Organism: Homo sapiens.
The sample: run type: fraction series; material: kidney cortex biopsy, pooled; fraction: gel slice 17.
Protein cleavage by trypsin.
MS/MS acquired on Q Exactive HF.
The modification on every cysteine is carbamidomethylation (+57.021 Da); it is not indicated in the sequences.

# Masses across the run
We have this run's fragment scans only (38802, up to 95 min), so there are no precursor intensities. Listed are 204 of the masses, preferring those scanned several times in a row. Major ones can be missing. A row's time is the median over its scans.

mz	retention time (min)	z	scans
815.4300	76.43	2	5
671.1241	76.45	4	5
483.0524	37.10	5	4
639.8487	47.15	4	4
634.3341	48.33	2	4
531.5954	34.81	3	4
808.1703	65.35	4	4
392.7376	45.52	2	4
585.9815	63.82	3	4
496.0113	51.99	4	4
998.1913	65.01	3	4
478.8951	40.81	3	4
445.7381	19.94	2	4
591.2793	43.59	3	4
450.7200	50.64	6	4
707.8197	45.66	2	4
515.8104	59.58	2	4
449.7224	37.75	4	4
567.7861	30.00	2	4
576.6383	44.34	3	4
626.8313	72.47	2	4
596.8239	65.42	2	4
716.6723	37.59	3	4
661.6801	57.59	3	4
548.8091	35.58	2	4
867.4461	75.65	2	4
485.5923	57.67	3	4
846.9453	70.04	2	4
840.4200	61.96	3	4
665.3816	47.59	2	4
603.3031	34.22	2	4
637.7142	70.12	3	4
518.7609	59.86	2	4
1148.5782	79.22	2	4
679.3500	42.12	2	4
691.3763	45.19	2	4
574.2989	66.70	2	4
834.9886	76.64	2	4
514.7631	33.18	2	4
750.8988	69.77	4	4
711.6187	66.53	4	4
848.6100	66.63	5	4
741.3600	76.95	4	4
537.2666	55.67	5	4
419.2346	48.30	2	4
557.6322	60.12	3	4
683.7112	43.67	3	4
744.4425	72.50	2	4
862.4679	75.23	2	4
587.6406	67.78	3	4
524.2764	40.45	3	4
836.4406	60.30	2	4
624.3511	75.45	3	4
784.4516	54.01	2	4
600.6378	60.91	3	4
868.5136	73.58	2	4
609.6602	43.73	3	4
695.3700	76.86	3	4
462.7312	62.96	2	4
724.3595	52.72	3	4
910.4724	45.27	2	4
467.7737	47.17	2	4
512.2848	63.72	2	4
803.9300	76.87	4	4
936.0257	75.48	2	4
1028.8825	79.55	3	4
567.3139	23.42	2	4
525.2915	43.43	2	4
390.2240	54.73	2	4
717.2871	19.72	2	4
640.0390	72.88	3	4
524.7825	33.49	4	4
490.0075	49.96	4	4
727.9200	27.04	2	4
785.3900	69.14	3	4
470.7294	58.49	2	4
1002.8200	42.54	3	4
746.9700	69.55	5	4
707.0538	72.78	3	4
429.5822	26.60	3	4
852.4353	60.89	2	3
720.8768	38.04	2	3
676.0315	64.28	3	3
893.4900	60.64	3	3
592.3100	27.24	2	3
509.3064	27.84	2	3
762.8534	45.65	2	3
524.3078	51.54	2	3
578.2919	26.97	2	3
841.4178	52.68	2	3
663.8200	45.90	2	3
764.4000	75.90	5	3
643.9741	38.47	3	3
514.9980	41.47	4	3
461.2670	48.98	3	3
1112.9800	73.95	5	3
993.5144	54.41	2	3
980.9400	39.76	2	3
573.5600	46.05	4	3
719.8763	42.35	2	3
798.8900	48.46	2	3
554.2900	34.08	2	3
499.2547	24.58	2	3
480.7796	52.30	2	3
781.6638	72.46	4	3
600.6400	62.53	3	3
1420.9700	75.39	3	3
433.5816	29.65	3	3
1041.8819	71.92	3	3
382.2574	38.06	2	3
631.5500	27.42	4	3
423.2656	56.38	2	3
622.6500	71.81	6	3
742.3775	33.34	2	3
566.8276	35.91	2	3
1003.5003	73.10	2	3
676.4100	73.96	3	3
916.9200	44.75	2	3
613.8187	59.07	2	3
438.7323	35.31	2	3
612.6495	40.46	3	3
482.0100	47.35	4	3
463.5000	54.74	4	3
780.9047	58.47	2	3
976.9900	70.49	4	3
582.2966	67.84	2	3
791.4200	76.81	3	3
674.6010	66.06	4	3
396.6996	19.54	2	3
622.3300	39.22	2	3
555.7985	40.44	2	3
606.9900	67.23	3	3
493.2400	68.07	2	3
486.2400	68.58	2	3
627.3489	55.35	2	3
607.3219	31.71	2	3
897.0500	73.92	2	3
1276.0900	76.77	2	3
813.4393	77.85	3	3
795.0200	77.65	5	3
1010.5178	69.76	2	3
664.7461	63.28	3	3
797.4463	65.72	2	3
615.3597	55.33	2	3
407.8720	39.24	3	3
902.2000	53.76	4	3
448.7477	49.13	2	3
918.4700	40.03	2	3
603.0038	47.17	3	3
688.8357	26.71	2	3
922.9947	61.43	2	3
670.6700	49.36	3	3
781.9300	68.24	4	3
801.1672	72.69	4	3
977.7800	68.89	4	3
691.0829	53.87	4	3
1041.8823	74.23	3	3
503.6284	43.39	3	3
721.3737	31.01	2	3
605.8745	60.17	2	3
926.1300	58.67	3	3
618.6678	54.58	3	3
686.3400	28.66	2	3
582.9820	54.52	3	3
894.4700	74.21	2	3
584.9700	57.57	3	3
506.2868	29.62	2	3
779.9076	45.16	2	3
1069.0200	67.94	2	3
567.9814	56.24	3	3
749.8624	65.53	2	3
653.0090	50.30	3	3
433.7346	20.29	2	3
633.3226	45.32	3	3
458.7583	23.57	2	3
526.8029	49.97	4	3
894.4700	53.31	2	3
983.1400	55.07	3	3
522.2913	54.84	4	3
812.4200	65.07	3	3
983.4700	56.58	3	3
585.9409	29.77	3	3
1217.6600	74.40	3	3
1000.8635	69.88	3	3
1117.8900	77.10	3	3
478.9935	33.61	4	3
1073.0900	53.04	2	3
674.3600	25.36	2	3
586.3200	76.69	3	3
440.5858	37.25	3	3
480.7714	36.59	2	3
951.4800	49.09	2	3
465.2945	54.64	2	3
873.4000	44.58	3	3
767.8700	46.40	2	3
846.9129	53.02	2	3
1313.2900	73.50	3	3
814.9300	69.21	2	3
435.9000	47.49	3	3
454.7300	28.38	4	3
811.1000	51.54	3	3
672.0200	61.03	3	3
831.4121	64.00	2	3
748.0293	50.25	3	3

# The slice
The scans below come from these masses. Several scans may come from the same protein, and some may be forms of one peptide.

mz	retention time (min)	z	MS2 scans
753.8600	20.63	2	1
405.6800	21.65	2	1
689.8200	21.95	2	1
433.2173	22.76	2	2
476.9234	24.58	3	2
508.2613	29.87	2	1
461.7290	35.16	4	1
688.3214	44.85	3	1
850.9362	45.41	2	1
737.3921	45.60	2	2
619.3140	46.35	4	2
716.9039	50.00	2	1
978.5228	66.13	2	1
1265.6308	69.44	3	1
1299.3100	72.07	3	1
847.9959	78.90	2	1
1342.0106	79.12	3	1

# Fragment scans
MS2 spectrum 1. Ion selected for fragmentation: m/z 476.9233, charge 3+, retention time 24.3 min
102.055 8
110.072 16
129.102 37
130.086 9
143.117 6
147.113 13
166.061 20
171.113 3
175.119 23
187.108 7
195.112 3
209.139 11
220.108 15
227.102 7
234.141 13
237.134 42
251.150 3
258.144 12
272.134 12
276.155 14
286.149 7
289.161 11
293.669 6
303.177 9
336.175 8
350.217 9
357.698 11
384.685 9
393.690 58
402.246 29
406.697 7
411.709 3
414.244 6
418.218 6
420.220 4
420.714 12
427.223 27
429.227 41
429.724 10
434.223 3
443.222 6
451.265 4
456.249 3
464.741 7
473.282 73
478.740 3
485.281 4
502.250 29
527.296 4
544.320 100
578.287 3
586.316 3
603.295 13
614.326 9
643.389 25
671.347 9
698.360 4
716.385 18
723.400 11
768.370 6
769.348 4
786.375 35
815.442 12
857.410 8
Assignments: 175.119: y1 +R, 289.161: y2 +N, 402.246: y3 +L, 473.282: y4 +A, 544.320: y5 +A, 643.389: y6 +V, 815.442: y8 +GD, 286.149: b2 +RE, 414.244: b3 +K, 485.281: b4 +A, 614.326: b5 +E, 671.347: b6 +G, 336.175: b6²⁺, 786.375: b7 +D, 393.690: b7²⁺, 443.222: b8²⁺ +V, 478.740: b9²⁺ +A, 272.134: y2-NH3, 456.249: y4-NH3, 527.296: y5-NH3, 234.141: b4-H2O²⁺, 768.370: b7-H2O, 769.348: b7-NH3, 384.685: b7-H2O²⁺, 434.223: b8-H2O²⁺, 143.117: internal VA-CO, 171.113: internal VA, 258.144: internal EK, 102.055: immonium E
Candidate: REKAEGDVAALNR
How sure: firm
Close rivals: none
Source protein: Tropomyosin alpha-4 chain (TPM4, P67936)

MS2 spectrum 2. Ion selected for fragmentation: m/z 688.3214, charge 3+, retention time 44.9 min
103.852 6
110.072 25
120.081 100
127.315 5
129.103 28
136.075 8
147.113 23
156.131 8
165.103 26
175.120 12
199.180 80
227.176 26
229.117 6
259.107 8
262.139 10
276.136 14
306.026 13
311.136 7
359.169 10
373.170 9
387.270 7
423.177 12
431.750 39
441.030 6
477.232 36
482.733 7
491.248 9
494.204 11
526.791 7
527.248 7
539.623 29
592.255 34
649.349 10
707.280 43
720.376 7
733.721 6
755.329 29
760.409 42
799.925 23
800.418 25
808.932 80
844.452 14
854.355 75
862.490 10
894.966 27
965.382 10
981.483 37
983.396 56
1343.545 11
Assignments: 147.113: y1 +K, 262.139: y2 +D, 477.232: y4 +SQ, 592.255: y5 +D, 707.280: y6 +D, 854.355: y7 +F, 983.396: y8 +E, 227.176: b2 +IL, 649.349: b6, 720.376: b7 +A, 981.483: b9 +FN, 491.248: b9²⁺, 129.103: y1-H2O, 373.170: y3-NH3, 965.382: y8-H2O, 482.733: b9-NH3²⁺, 199.180: a2, 229.117: internal VE, 110.072: immonium H, 120.081: immonium F
Candidate: ILNNGHAFNVEFDDSQDK
How sure: firm
Close rivals: none
Source protein: Carbonic anhydrase 2 (CA2, P00918)

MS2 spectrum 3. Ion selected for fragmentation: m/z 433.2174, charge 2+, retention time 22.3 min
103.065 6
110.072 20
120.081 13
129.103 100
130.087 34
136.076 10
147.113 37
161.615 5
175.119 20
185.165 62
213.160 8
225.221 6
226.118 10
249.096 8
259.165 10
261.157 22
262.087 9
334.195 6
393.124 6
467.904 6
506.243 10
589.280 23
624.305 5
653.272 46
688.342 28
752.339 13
Assignments: 147.113: y1 +K, 261.157: y2 +N, 506.243: y4 +NM, 653.272: y5 +M(ox), 752.339: y6 +V, 213.160: b2 +IV, 129.103: y1-H2O, 130.087: y1-NH3, 589.280: y5-CH4SO, 688.342: y6-CH4SO, 185.165: a2, 262.087: internal M(ox)N, 393.124: internal M(ox)NM
Candidate: IVM(ox)NMNK
How sure: good
Close rivals: IVMNM(ox)NK, speculative
Source protein: Very-long-chain 3-oxoacyl-CoA reductase (HSD17B12, Q53GQ0)

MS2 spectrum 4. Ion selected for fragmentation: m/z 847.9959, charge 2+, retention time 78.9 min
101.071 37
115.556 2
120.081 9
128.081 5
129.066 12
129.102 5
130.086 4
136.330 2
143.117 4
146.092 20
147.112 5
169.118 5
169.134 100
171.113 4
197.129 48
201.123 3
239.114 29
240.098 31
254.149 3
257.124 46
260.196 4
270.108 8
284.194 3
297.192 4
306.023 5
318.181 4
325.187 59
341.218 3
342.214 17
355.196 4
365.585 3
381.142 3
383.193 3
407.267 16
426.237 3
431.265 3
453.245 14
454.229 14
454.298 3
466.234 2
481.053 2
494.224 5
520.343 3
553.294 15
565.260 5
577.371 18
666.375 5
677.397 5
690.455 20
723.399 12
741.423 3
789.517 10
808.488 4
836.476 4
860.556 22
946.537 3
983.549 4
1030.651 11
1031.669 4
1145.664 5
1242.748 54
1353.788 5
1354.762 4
Assignments: 147.112: y1 +K, 260.196: y2 +L, 407.267: y3 +F, 520.343: y4 +I, 577.371: y5 +G, 690.455: y6 +L, 789.517: y7 +V, 860.556: y8 +A, 1030.651: y10 +GL, 1242.748: y12 +PD, 197.129: b2 +(+26)-AV, 325.187: b3 +Q, 453.245: b4 +Q, 129.102: y1-H2O, 130.086: y1-NH3, 1353.788: y13-NH3, 677.397: y13-NH3²⁺, 741.423: y14-NH3²⁺, 169.134: a2, 297.192: a3, 143.117: internal GL-CO, 171.113: internal GL, 257.124: internal QQ, 270.108: internal PDG, 284.194: internal LAV, 318.181: internal GIF, 341.218: internal GLAV, 383.193: internal PDGL, 431.265: internal LGIF, 454.229: internal PDGLA, 553.294: internal PDGLAV, 101.071: immonium Q, 120.081: immonium F
Candidate: (+26)-AVQQPDGLAVLGIFLK
How sure: good
Close rivals: none
Source protein: Carbonic anhydrase 2 (CA2, P00918)

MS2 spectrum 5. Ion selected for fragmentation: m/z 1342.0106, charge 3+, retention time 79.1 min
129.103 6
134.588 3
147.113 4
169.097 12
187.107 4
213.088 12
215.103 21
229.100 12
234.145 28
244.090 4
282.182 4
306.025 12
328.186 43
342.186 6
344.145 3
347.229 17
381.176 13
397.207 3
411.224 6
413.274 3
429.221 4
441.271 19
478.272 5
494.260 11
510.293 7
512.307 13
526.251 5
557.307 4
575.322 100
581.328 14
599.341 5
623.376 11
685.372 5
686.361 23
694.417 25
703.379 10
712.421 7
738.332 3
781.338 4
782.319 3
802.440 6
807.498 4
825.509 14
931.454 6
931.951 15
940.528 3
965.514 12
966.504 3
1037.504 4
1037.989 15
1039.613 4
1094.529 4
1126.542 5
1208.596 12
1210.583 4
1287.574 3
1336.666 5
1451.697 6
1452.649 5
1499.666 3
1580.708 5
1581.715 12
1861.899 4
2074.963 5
Assignments: 147.113: y1 +K, 234.145: y2 +S, 347.229: y3 +L, 478.272: y4 +M, 575.322: y5 +P, 703.379: y6 +Q, 802.440: y7 +V, 965.514: y8 +Y, 1208.596: y11 +GGE, 1336.666: y12 +Q, 1451.697: y13 +D, 1580.708: y14 +E, 1861.899: y17 +PAI, 931.454: y17²⁺, 1037.504: y19²⁺ +PD, 215.103: b2 +DV, 328.186: b3 +L, 441.271: b4 +I, 512.307: b5 +A, 599.341: b6 +S, 712.421: b7 +L, 825.509: b8 +L, 940.528: b9 +D, 1039.613: b10 +V, 129.103: y1-H2O, 557.307: y5-H2O, 685.372: y6-H2O, 686.361: y6-NH3, 581.328: b6-H2O, 694.417: b7-H2O, 807.498: b8-H2O, 187.107: a2, 413.274: a4, 169.097: internal PA, 213.088: internal PD, 229.100: internal PM, 244.090: internal NE, 282.182: internal PAI, 342.186: internal PML, 381.176: internal PDPA, 397.207: internal DPAI, 411.224: internal PAIE, 494.260: internal PDPAI, 526.251: internal PAIED
Candidate: DVLIASLLDVLNNEEAQLPDPAIEDQGGEYVQPMLSK
How sure: firm
Close rivals: none
Source protein: Transport and Golgi organization protein 2 homolog (TANGO2, Q6ICL3)

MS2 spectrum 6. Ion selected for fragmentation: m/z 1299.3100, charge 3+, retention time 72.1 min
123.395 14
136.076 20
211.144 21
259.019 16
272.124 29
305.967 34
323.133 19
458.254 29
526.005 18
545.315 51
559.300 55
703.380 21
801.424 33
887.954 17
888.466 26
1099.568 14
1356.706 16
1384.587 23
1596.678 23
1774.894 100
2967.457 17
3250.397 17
Assignments: 458.254: y3 +PWR, 559.300: y4 +T, 801.424: y6 +LE, 1099.568: y9 +NAL, 1356.706: y12 +GLS, 1774.894: y16, 887.954: y16²⁺, 272.124: b3 +GDV, 1384.587: b12, 1596.678: b14 +PD, 211.144: internal PI, 136.076: immonium Y
Candidate: GDVICYYGNRGEPDPIVLTPGTYGLSNALLETPWR picked at isotope +2
How sure: good
Close rivals: none
Source protein: Transport and Golgi organization protein 2 homolog (TANGO2, Q6ICL3)

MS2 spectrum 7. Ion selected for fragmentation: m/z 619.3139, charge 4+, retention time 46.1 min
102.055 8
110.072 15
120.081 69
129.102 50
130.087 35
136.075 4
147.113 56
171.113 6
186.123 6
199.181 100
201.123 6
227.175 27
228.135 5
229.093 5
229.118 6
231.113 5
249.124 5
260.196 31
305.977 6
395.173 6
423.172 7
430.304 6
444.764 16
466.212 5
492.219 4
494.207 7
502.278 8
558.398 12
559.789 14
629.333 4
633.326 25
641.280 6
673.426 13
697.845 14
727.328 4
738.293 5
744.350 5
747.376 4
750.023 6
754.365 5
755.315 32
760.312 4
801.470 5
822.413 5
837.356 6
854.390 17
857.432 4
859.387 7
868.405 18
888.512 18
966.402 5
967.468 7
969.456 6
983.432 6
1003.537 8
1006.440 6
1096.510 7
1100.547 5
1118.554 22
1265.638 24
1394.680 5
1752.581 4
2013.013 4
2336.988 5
Compared with scan 2, this peptide measures about 411.28 Da heavier. Recurring here: scan 2's b2 and y1. Moved by the same mass: scan 2's y2 to 673.426 (y6 here), y4 to 888.512 (y8 here), y5 to 1003.537 (y9 here), y6 to 1118.554 (y10 here), y7 to 1265.638 (y11 here).
Assignments: 147.113: y1 +K, 260.196: y2 +L, 430.304: y4 +AV, 558.398: y5 +K, 673.426: y6 +D, 801.470: y7 +Q, 888.512: y8 +S, 444.764: y8²⁺, 1003.537: y9 +D, 502.278: y9²⁺, 1118.554: y10 +D, 559.789: y10²⁺, 1265.638: y11 +F, 633.326: y11²⁺, 1394.680: y12 +E, 697.845: y12²⁺, 747.376: y13²⁺ +V, 750.023: y20³⁺, 227.175: b2 +IL, 129.102: y1-H2O, 130.087: y1-NH3, 1100.547: y10-H2O, 199.181: a2, 171.113: internal AV, 201.123: internal VE-CO, 228.135: internal LN, 229.093: internal NN, 229.118: internal VE, 423.172: internal NNGH, 102.055: immonium E, 110.072: immonium H, 120.081: immonium F
Candidate: ILNNGHAFNVEFDDSQDKAVLK
How sure: firm
Close rivals: none
Source protein: Carbonic anhydrase 2 (CA2, P00918)

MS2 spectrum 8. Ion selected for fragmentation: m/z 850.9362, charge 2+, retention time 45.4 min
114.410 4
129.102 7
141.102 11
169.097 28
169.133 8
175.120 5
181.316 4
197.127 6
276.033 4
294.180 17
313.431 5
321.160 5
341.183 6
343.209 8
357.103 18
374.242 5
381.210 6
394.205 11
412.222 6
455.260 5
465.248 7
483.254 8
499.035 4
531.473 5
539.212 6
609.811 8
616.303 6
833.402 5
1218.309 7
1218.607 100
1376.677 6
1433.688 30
Assignments: 175.120: y1 +R, 343.209: y3 +PA, 616.303: y6 +GSE, 1218.607: y12, 609.811: y12²⁺, 1376.677: y14 +SA, 1433.688: y15 +G, 169.097: b2 +AP, 412.222: b5 +VGS, 483.254: b6 +A, 394.205: b5-H2O, 465.248: b6-H2O, 141.102: a2, 455.260: a6, 169.133: internal PV-CO, 197.127: internal PV, 341.183: internal PVGS
Candidate: APVGSAPGTSFLGSEPAR
How sure: good
Close rivals: none
Source protein: Phytanoyl-CoA dioxygenase domain-containing protein 1 (PHYHD1, Q5SRE7)

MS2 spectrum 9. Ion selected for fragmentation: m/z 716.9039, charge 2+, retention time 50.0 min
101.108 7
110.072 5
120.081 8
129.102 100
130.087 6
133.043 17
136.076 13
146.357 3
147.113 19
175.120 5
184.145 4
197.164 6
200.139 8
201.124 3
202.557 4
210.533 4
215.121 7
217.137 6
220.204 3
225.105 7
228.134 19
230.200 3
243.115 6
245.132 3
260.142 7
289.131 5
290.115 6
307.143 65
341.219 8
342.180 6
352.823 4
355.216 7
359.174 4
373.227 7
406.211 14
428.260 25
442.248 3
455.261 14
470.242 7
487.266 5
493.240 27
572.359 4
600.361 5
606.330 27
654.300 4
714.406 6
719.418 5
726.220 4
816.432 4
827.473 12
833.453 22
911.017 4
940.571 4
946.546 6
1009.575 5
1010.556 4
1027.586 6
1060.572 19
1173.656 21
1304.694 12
Assignments: 147.113: y1 +K, 307.143: y2 +C, 406.211: y3 +V, 493.240: y4 +S, 606.330: y5 +L, 719.418: y6 +I, 833.453: y7 +N, 946.546: y8 +I, 1060.572: y9 +N, 1173.656: y10 +I, 1304.694: y11 +M, 260.142: b2 +KM, 373.227: b3 +I, 487.266: b4 +N, 600.361: b5 +I, 714.406: b6 +N, 827.473: b7 +I, 940.571: b8 +L, 1027.586: b9 +S, 129.102: y1-H2O, 130.087: y1-NH3, 289.131: y2-H2O, 290.115: y2-NH3, 816.432: y7-NH3, 243.115: b2-NH3, 355.216: b3-H2O, 470.242: b4-NH3, 1009.575: b9-H2O, 1010.556: b9-NH3, 101.108: a1, 572.359: a5, 200.139: internal IN-CO, 201.124: internal LS, 217.137: internal MI-CO, 228.134: internal IN, 245.132: internal MI, 341.219: internal INI, 359.174: internal MIN, 455.261: internal ININ, 133.043: immonium C(cam)
Candidate: KMININILSVCK
How sure: firm
Close rivals: none
Source protein: Very-long-chain 3-oxoacyl-CoA reductase (HSD17B12, Q53GQ0)

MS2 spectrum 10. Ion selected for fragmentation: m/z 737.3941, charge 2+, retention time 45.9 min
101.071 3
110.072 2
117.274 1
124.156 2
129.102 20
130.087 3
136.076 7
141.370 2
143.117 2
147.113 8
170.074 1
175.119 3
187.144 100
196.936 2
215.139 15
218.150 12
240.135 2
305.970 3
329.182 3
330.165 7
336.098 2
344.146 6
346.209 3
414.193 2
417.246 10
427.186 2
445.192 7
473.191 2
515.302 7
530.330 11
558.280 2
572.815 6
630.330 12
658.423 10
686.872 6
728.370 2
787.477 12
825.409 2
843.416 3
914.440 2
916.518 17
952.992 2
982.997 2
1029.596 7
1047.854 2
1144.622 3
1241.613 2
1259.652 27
Assignments: 147.113: y1 +K, 218.150: y2 +A, 346.209: y3 +Q, 417.246: y4 +A, 530.330: y5 +L, 658.423: y6 +K, 787.477: y7 +E, 916.518: y8 +E, 1029.596: y9 +L, 515.302: y9²⁺, 1144.622: y10 +D, 572.815: y10²⁺, 1259.652: y11 +D, 630.330: y11²⁺, 686.872: y12²⁺ +I, 215.139: b2 +TI, 330.165: b3 +D, 445.192: b4 +D, 558.280: b5 +L, 129.102: y1-H2O, 130.087: y1-NH3, 329.182: y3-NH3, 427.186: b4-H2O, 187.144: a2, 344.146: internal IDD, 473.191: internal DDLE, 101.071: immonium Q
Candidate: TIDDLEEKLAQAK
How sure: firm
Close rivals: none
Source protein: Tropomyosin alpha-4 chain (TPM4, P67936)

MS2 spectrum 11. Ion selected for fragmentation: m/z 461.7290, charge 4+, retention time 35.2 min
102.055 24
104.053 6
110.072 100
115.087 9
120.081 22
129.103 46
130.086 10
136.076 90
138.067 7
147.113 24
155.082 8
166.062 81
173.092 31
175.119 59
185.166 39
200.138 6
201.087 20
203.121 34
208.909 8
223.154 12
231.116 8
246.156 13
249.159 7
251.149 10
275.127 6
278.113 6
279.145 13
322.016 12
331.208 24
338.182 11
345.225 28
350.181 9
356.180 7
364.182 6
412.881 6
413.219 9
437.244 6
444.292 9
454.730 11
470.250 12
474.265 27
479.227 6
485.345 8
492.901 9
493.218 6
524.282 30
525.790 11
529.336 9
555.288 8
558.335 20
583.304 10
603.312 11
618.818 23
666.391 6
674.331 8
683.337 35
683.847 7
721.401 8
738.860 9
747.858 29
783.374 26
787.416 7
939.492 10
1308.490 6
Assignments: 175.119: y1 +R, 246.156: y2 +A, 345.225: y3 +V, 474.265: y4 +E, 603.312: y5 +E, 525.790: y8²⁺ +RKY, 583.304: y9²⁺ +D, 618.818: y10²⁺ +A, 412.881: y10³⁺, 683.337: y11²⁺ +E, 747.858: y12²⁺ +E, 783.374: y13²⁺ +A, 166.062: b1 +(fo)-H, 279.145: b2 +I, 350.181: b3 +A, 479.227: b4 +E, 674.331: y11-H2O²⁺, 738.860: y12-H2O²⁺, 138.067: a1, 251.149: a2, 173.092: internal AE-CO, 201.087: internal AE, 102.055: immonium E, 110.072: immonium H, 136.076: immonium Y, 413.219: y10³⁺ iso1
Candidate: (fo)-HIAEEADRKYEEVAR
How sure: good
Close rivals: none
Source protein: Tropomyosin alpha-4 chain (TPM4, P67936) (or a close relative)

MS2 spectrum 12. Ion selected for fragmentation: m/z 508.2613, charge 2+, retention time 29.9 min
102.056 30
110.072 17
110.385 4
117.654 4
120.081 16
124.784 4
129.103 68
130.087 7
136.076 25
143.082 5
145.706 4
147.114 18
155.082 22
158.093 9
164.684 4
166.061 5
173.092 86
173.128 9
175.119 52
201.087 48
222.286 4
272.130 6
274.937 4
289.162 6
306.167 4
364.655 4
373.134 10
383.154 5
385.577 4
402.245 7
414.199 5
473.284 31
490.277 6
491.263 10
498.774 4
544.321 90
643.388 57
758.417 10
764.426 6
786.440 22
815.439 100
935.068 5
Against scan 1, the neutral mass is about 413.24 Da lighter. Shared peaks include that scan's y1, y2, y3, y4, y5, y6 and y8. Shifted by that mass: scan 1's b5 to 201.087 (b2 here), b7 to 373.134 (b4 here).
Assignments: 175.119: y1 +R, 289.162: y2 +N, 402.245: y3 +L, 473.284: y4 +A, 544.321: y5 +A, 643.388: y6 +V, 758.417: y7 +D, 815.439: y8 +G, 201.087: b2 +AE, 373.134: b4 +GD, 158.093: y1-NH3, 173.092: a2, 143.082: internal AA, 102.056: immonium E
Candidate: AEGDVAALNR
How sure: firm
Close rivals: none
Source protein: Tropomyosin alpha-4 chain (TPM4, P67936)

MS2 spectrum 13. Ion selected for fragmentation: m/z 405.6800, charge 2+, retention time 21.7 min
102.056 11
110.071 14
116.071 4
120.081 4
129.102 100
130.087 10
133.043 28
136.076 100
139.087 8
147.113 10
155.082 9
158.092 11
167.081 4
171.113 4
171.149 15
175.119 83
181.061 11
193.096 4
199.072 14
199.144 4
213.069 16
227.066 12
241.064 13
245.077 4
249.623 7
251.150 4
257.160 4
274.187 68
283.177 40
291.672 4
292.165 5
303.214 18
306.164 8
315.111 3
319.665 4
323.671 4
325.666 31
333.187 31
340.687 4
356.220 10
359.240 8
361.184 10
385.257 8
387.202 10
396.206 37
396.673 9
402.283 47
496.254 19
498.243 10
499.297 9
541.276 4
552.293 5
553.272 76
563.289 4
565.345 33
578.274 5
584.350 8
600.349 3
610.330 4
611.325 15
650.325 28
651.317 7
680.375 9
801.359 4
Assignments: 175.119: y1 +R, 333.187: y3 +GT, 496.254: y4 +Y, 553.272: y5 +G, 650.325: y6 +P, 325.666: y6²⁺, 315.111: b3 +CPG, 158.092: y1-NH3, 133.043: a1, 396.673: parent-H2O²⁺, 136.076: immonium Y
Candidate: CPGYGTR
How sure: firm
Close rivals: none
Source protein: Transport and Golgi organization protein 2 homolog (TANGO2, Q6ICL3)

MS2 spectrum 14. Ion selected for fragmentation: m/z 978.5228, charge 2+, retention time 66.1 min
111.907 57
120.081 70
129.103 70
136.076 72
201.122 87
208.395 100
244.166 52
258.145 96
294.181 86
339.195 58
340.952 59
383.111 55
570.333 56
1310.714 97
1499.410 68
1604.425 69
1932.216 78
Assignments: 294.181: y2 +FK, 570.333: y4 +YI, 1310.714: y11, 201.122: b2 +SL, 258.145: b3 +G, 129.103: y1-H2O, 120.081: immonium F, 136.076: immonium Y
Candidate: SLGLQM(ox)PVVVQSMYIFK
How sure: good
Close rivals: none
Source protein: Phytanoyl-CoA dioxygenase domain-containing protein 1 (PHYHD1, Q5SRE7)

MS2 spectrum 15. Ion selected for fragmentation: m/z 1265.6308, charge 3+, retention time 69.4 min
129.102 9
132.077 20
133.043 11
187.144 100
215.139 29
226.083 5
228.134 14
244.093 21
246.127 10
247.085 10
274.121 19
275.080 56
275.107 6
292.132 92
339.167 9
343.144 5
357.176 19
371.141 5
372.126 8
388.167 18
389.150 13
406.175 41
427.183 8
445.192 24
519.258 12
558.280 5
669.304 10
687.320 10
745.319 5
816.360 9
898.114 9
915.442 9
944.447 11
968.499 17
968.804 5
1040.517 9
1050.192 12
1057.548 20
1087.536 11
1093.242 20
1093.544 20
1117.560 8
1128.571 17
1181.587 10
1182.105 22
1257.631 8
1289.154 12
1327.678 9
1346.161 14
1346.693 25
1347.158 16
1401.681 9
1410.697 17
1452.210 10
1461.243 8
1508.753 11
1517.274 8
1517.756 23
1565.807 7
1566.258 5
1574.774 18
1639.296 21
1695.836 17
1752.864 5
Against scan 10, the neutral mass is about 2321.10 Da heavier. Shared peaks include that scan's b2, b4 and b5.
Assignments: 292.132: y2 +CI, 406.175: y3 +N, 519.258: y4 +L, 215.139: b2 +TI, 445.192: b4 +DD, 558.280: b5 +L, 687.320: b6 +E, 816.360: b7 +E, 944.447: b8 +K, 1057.548: b9 +L, 1128.571: b10 +A, 1327.678: b12 +QA, 1117.560: b20²⁺, 1181.587: b21²⁺ +Q, 1346.161: b24²⁺ +TLD, 1517.274: b27²⁺ +QTL, 274.121: y2-H2O, 388.167: y3-H2O, 389.150: y3-NH3, 745.319: y6-NH3, 427.183: b4-H2O, 669.304: b6-H2O, 1040.517: b9-NH3, 1695.836: b15-H2O, 1401.681: b25-NH3²⁺, 1452.210: b26-NH3²⁺, 1508.753: b27-NH3²⁺, 1565.807: b28-NH3²⁺, 187.144: a2, 226.083: internal EN-H2O, 228.134: internal LN, 244.093: internal EN, 247.085: internal NC-CO, 275.080: internal NC, 357.176: internal LDQ, 133.043: immonium C(cam)
Candidate: TIDDLEEKLAQAKEENVGLHQTLDQTLNELNCI
How sure: firm
Close rivals: none
Source protein: Tropomyosin alpha-4 chain (TPM4, P67936)

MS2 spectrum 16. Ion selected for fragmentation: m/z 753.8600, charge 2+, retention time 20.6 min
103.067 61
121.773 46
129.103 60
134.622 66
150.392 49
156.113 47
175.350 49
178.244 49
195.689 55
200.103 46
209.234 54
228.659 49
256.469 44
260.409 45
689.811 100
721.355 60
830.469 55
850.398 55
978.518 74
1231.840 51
Assignments: 721.355: y6, 850.398: y7 +E, 978.518: y8 +K, 200.103: b2 +AQ, 129.103: y1-H2O
Candidate: AQEEAKEAEMSRK
How sure: good
Close rivals: none
Source protein: DnaJ homolog subfamily C member 9 (DNAJC9, Q8WXX5)

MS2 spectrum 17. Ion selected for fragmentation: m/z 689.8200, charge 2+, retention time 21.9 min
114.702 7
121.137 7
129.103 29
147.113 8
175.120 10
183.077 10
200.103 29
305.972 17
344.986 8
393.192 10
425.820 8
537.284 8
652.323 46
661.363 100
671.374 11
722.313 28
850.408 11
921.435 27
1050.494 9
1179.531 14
Assignments: 175.120: y1 +R, 393.192: y3 +MS, 722.313: y6 +EAE, 850.408: y7 +K, 1050.494: y9 +EA, 1179.531: y10 +E, 200.103: b2 +AQ, 183.077: b2-NH3
Candidate: AQEEAKEAEMSR
How sure: firm
Close rivals: none
Source protein: DnaJ homolog subfamily C member 9 (DNAJC9, Q8WXX5)

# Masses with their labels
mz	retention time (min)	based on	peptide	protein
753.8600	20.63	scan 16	AQEEAKEAEMSRK	DNAJC9
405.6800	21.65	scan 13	CPGYGTR	TANGO2
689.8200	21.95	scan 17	AQEEAKEAEMSR	DNAJC9
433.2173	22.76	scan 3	IVM(ox)NMNK (site uncertain)	HSD17B12
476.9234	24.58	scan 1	REKAEGDVAALNR	TPM4
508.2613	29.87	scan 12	AEGDVAALNR	TPM4
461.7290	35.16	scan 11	(fo)-HIAEEADRKYEEVAR	TPM4 (or a close relative)
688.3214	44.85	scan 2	ILNNGHAFNVEFDDSQDK	CA2
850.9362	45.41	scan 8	APVGSAPGTSFLGSEPAR	PHYHD1
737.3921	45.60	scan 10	TIDDLEEKLAQAK	TPM4
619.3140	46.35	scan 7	ILNNGHAFNVEFDDSQDKAVLK	CA2
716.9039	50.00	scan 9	KMININILSVCK	HSD17B12
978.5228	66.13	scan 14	SLGLQM(ox)PVVVQSMYIFK	PHYHD1
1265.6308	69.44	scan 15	TIDDLEEKLAQAKEENVGLHQTLDQTLNELNCI	TPM4
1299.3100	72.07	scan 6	GDVICYYGNRGEPDPIVLTPGTYGLSNALLETPWR picked at isotope +2	TANGO2
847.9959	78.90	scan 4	(+26)-AVQQPDGLAVLGIFLK	CA2
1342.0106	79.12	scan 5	DVLIASLLDVLNNEEAQLPDPAIEDQGGEYVQPMLSK	TANGO2

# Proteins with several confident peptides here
- Scans 1, 10, 11, 12 and 15: 5 peptides of Tropomyosin alpha-4 chain (TPM4, P67936). These scans cover residues 42-54, 117-131 and 216-248 of its 248 residues. 1 of the peptides could also come from a close relative.
- Scans 2, 4 and 7: 3 peptides of Carbonic anhydrase 2 (CA2, P00918). These scans cover residues 59-80 and 133-148 of its 260 residues.
- Scans 3 and 9: 2 peptides of Very-long-chain 3-oxoacyl-CoA reductase (HSD17B12, Q53GQ0). These scans cover residues 156-167 and 293-299 of its 312 residues.
- Scans 5, 6 and 13: 3 peptides of Transport and Golgi organization protein 2 homolog (TANGO2, Q6ICL3). These scans cover residues 131-165, 187-223 and 231-237 of its 276 residues.
- Scans 8 and 14: 2 peptides of Phytanoyl-CoA dioxygenase domain-containing protein 1 (PHYHD1, Q5SRE7). These scans cover residues 129-145 and 205-222 of its 291 residues.
- Scans 16 and 17: 2 peptides of DnaJ homolog subfamily C member 9 (DNAJC9, Q8WXX5). These scans cover residues 193-205 of its 260 residues.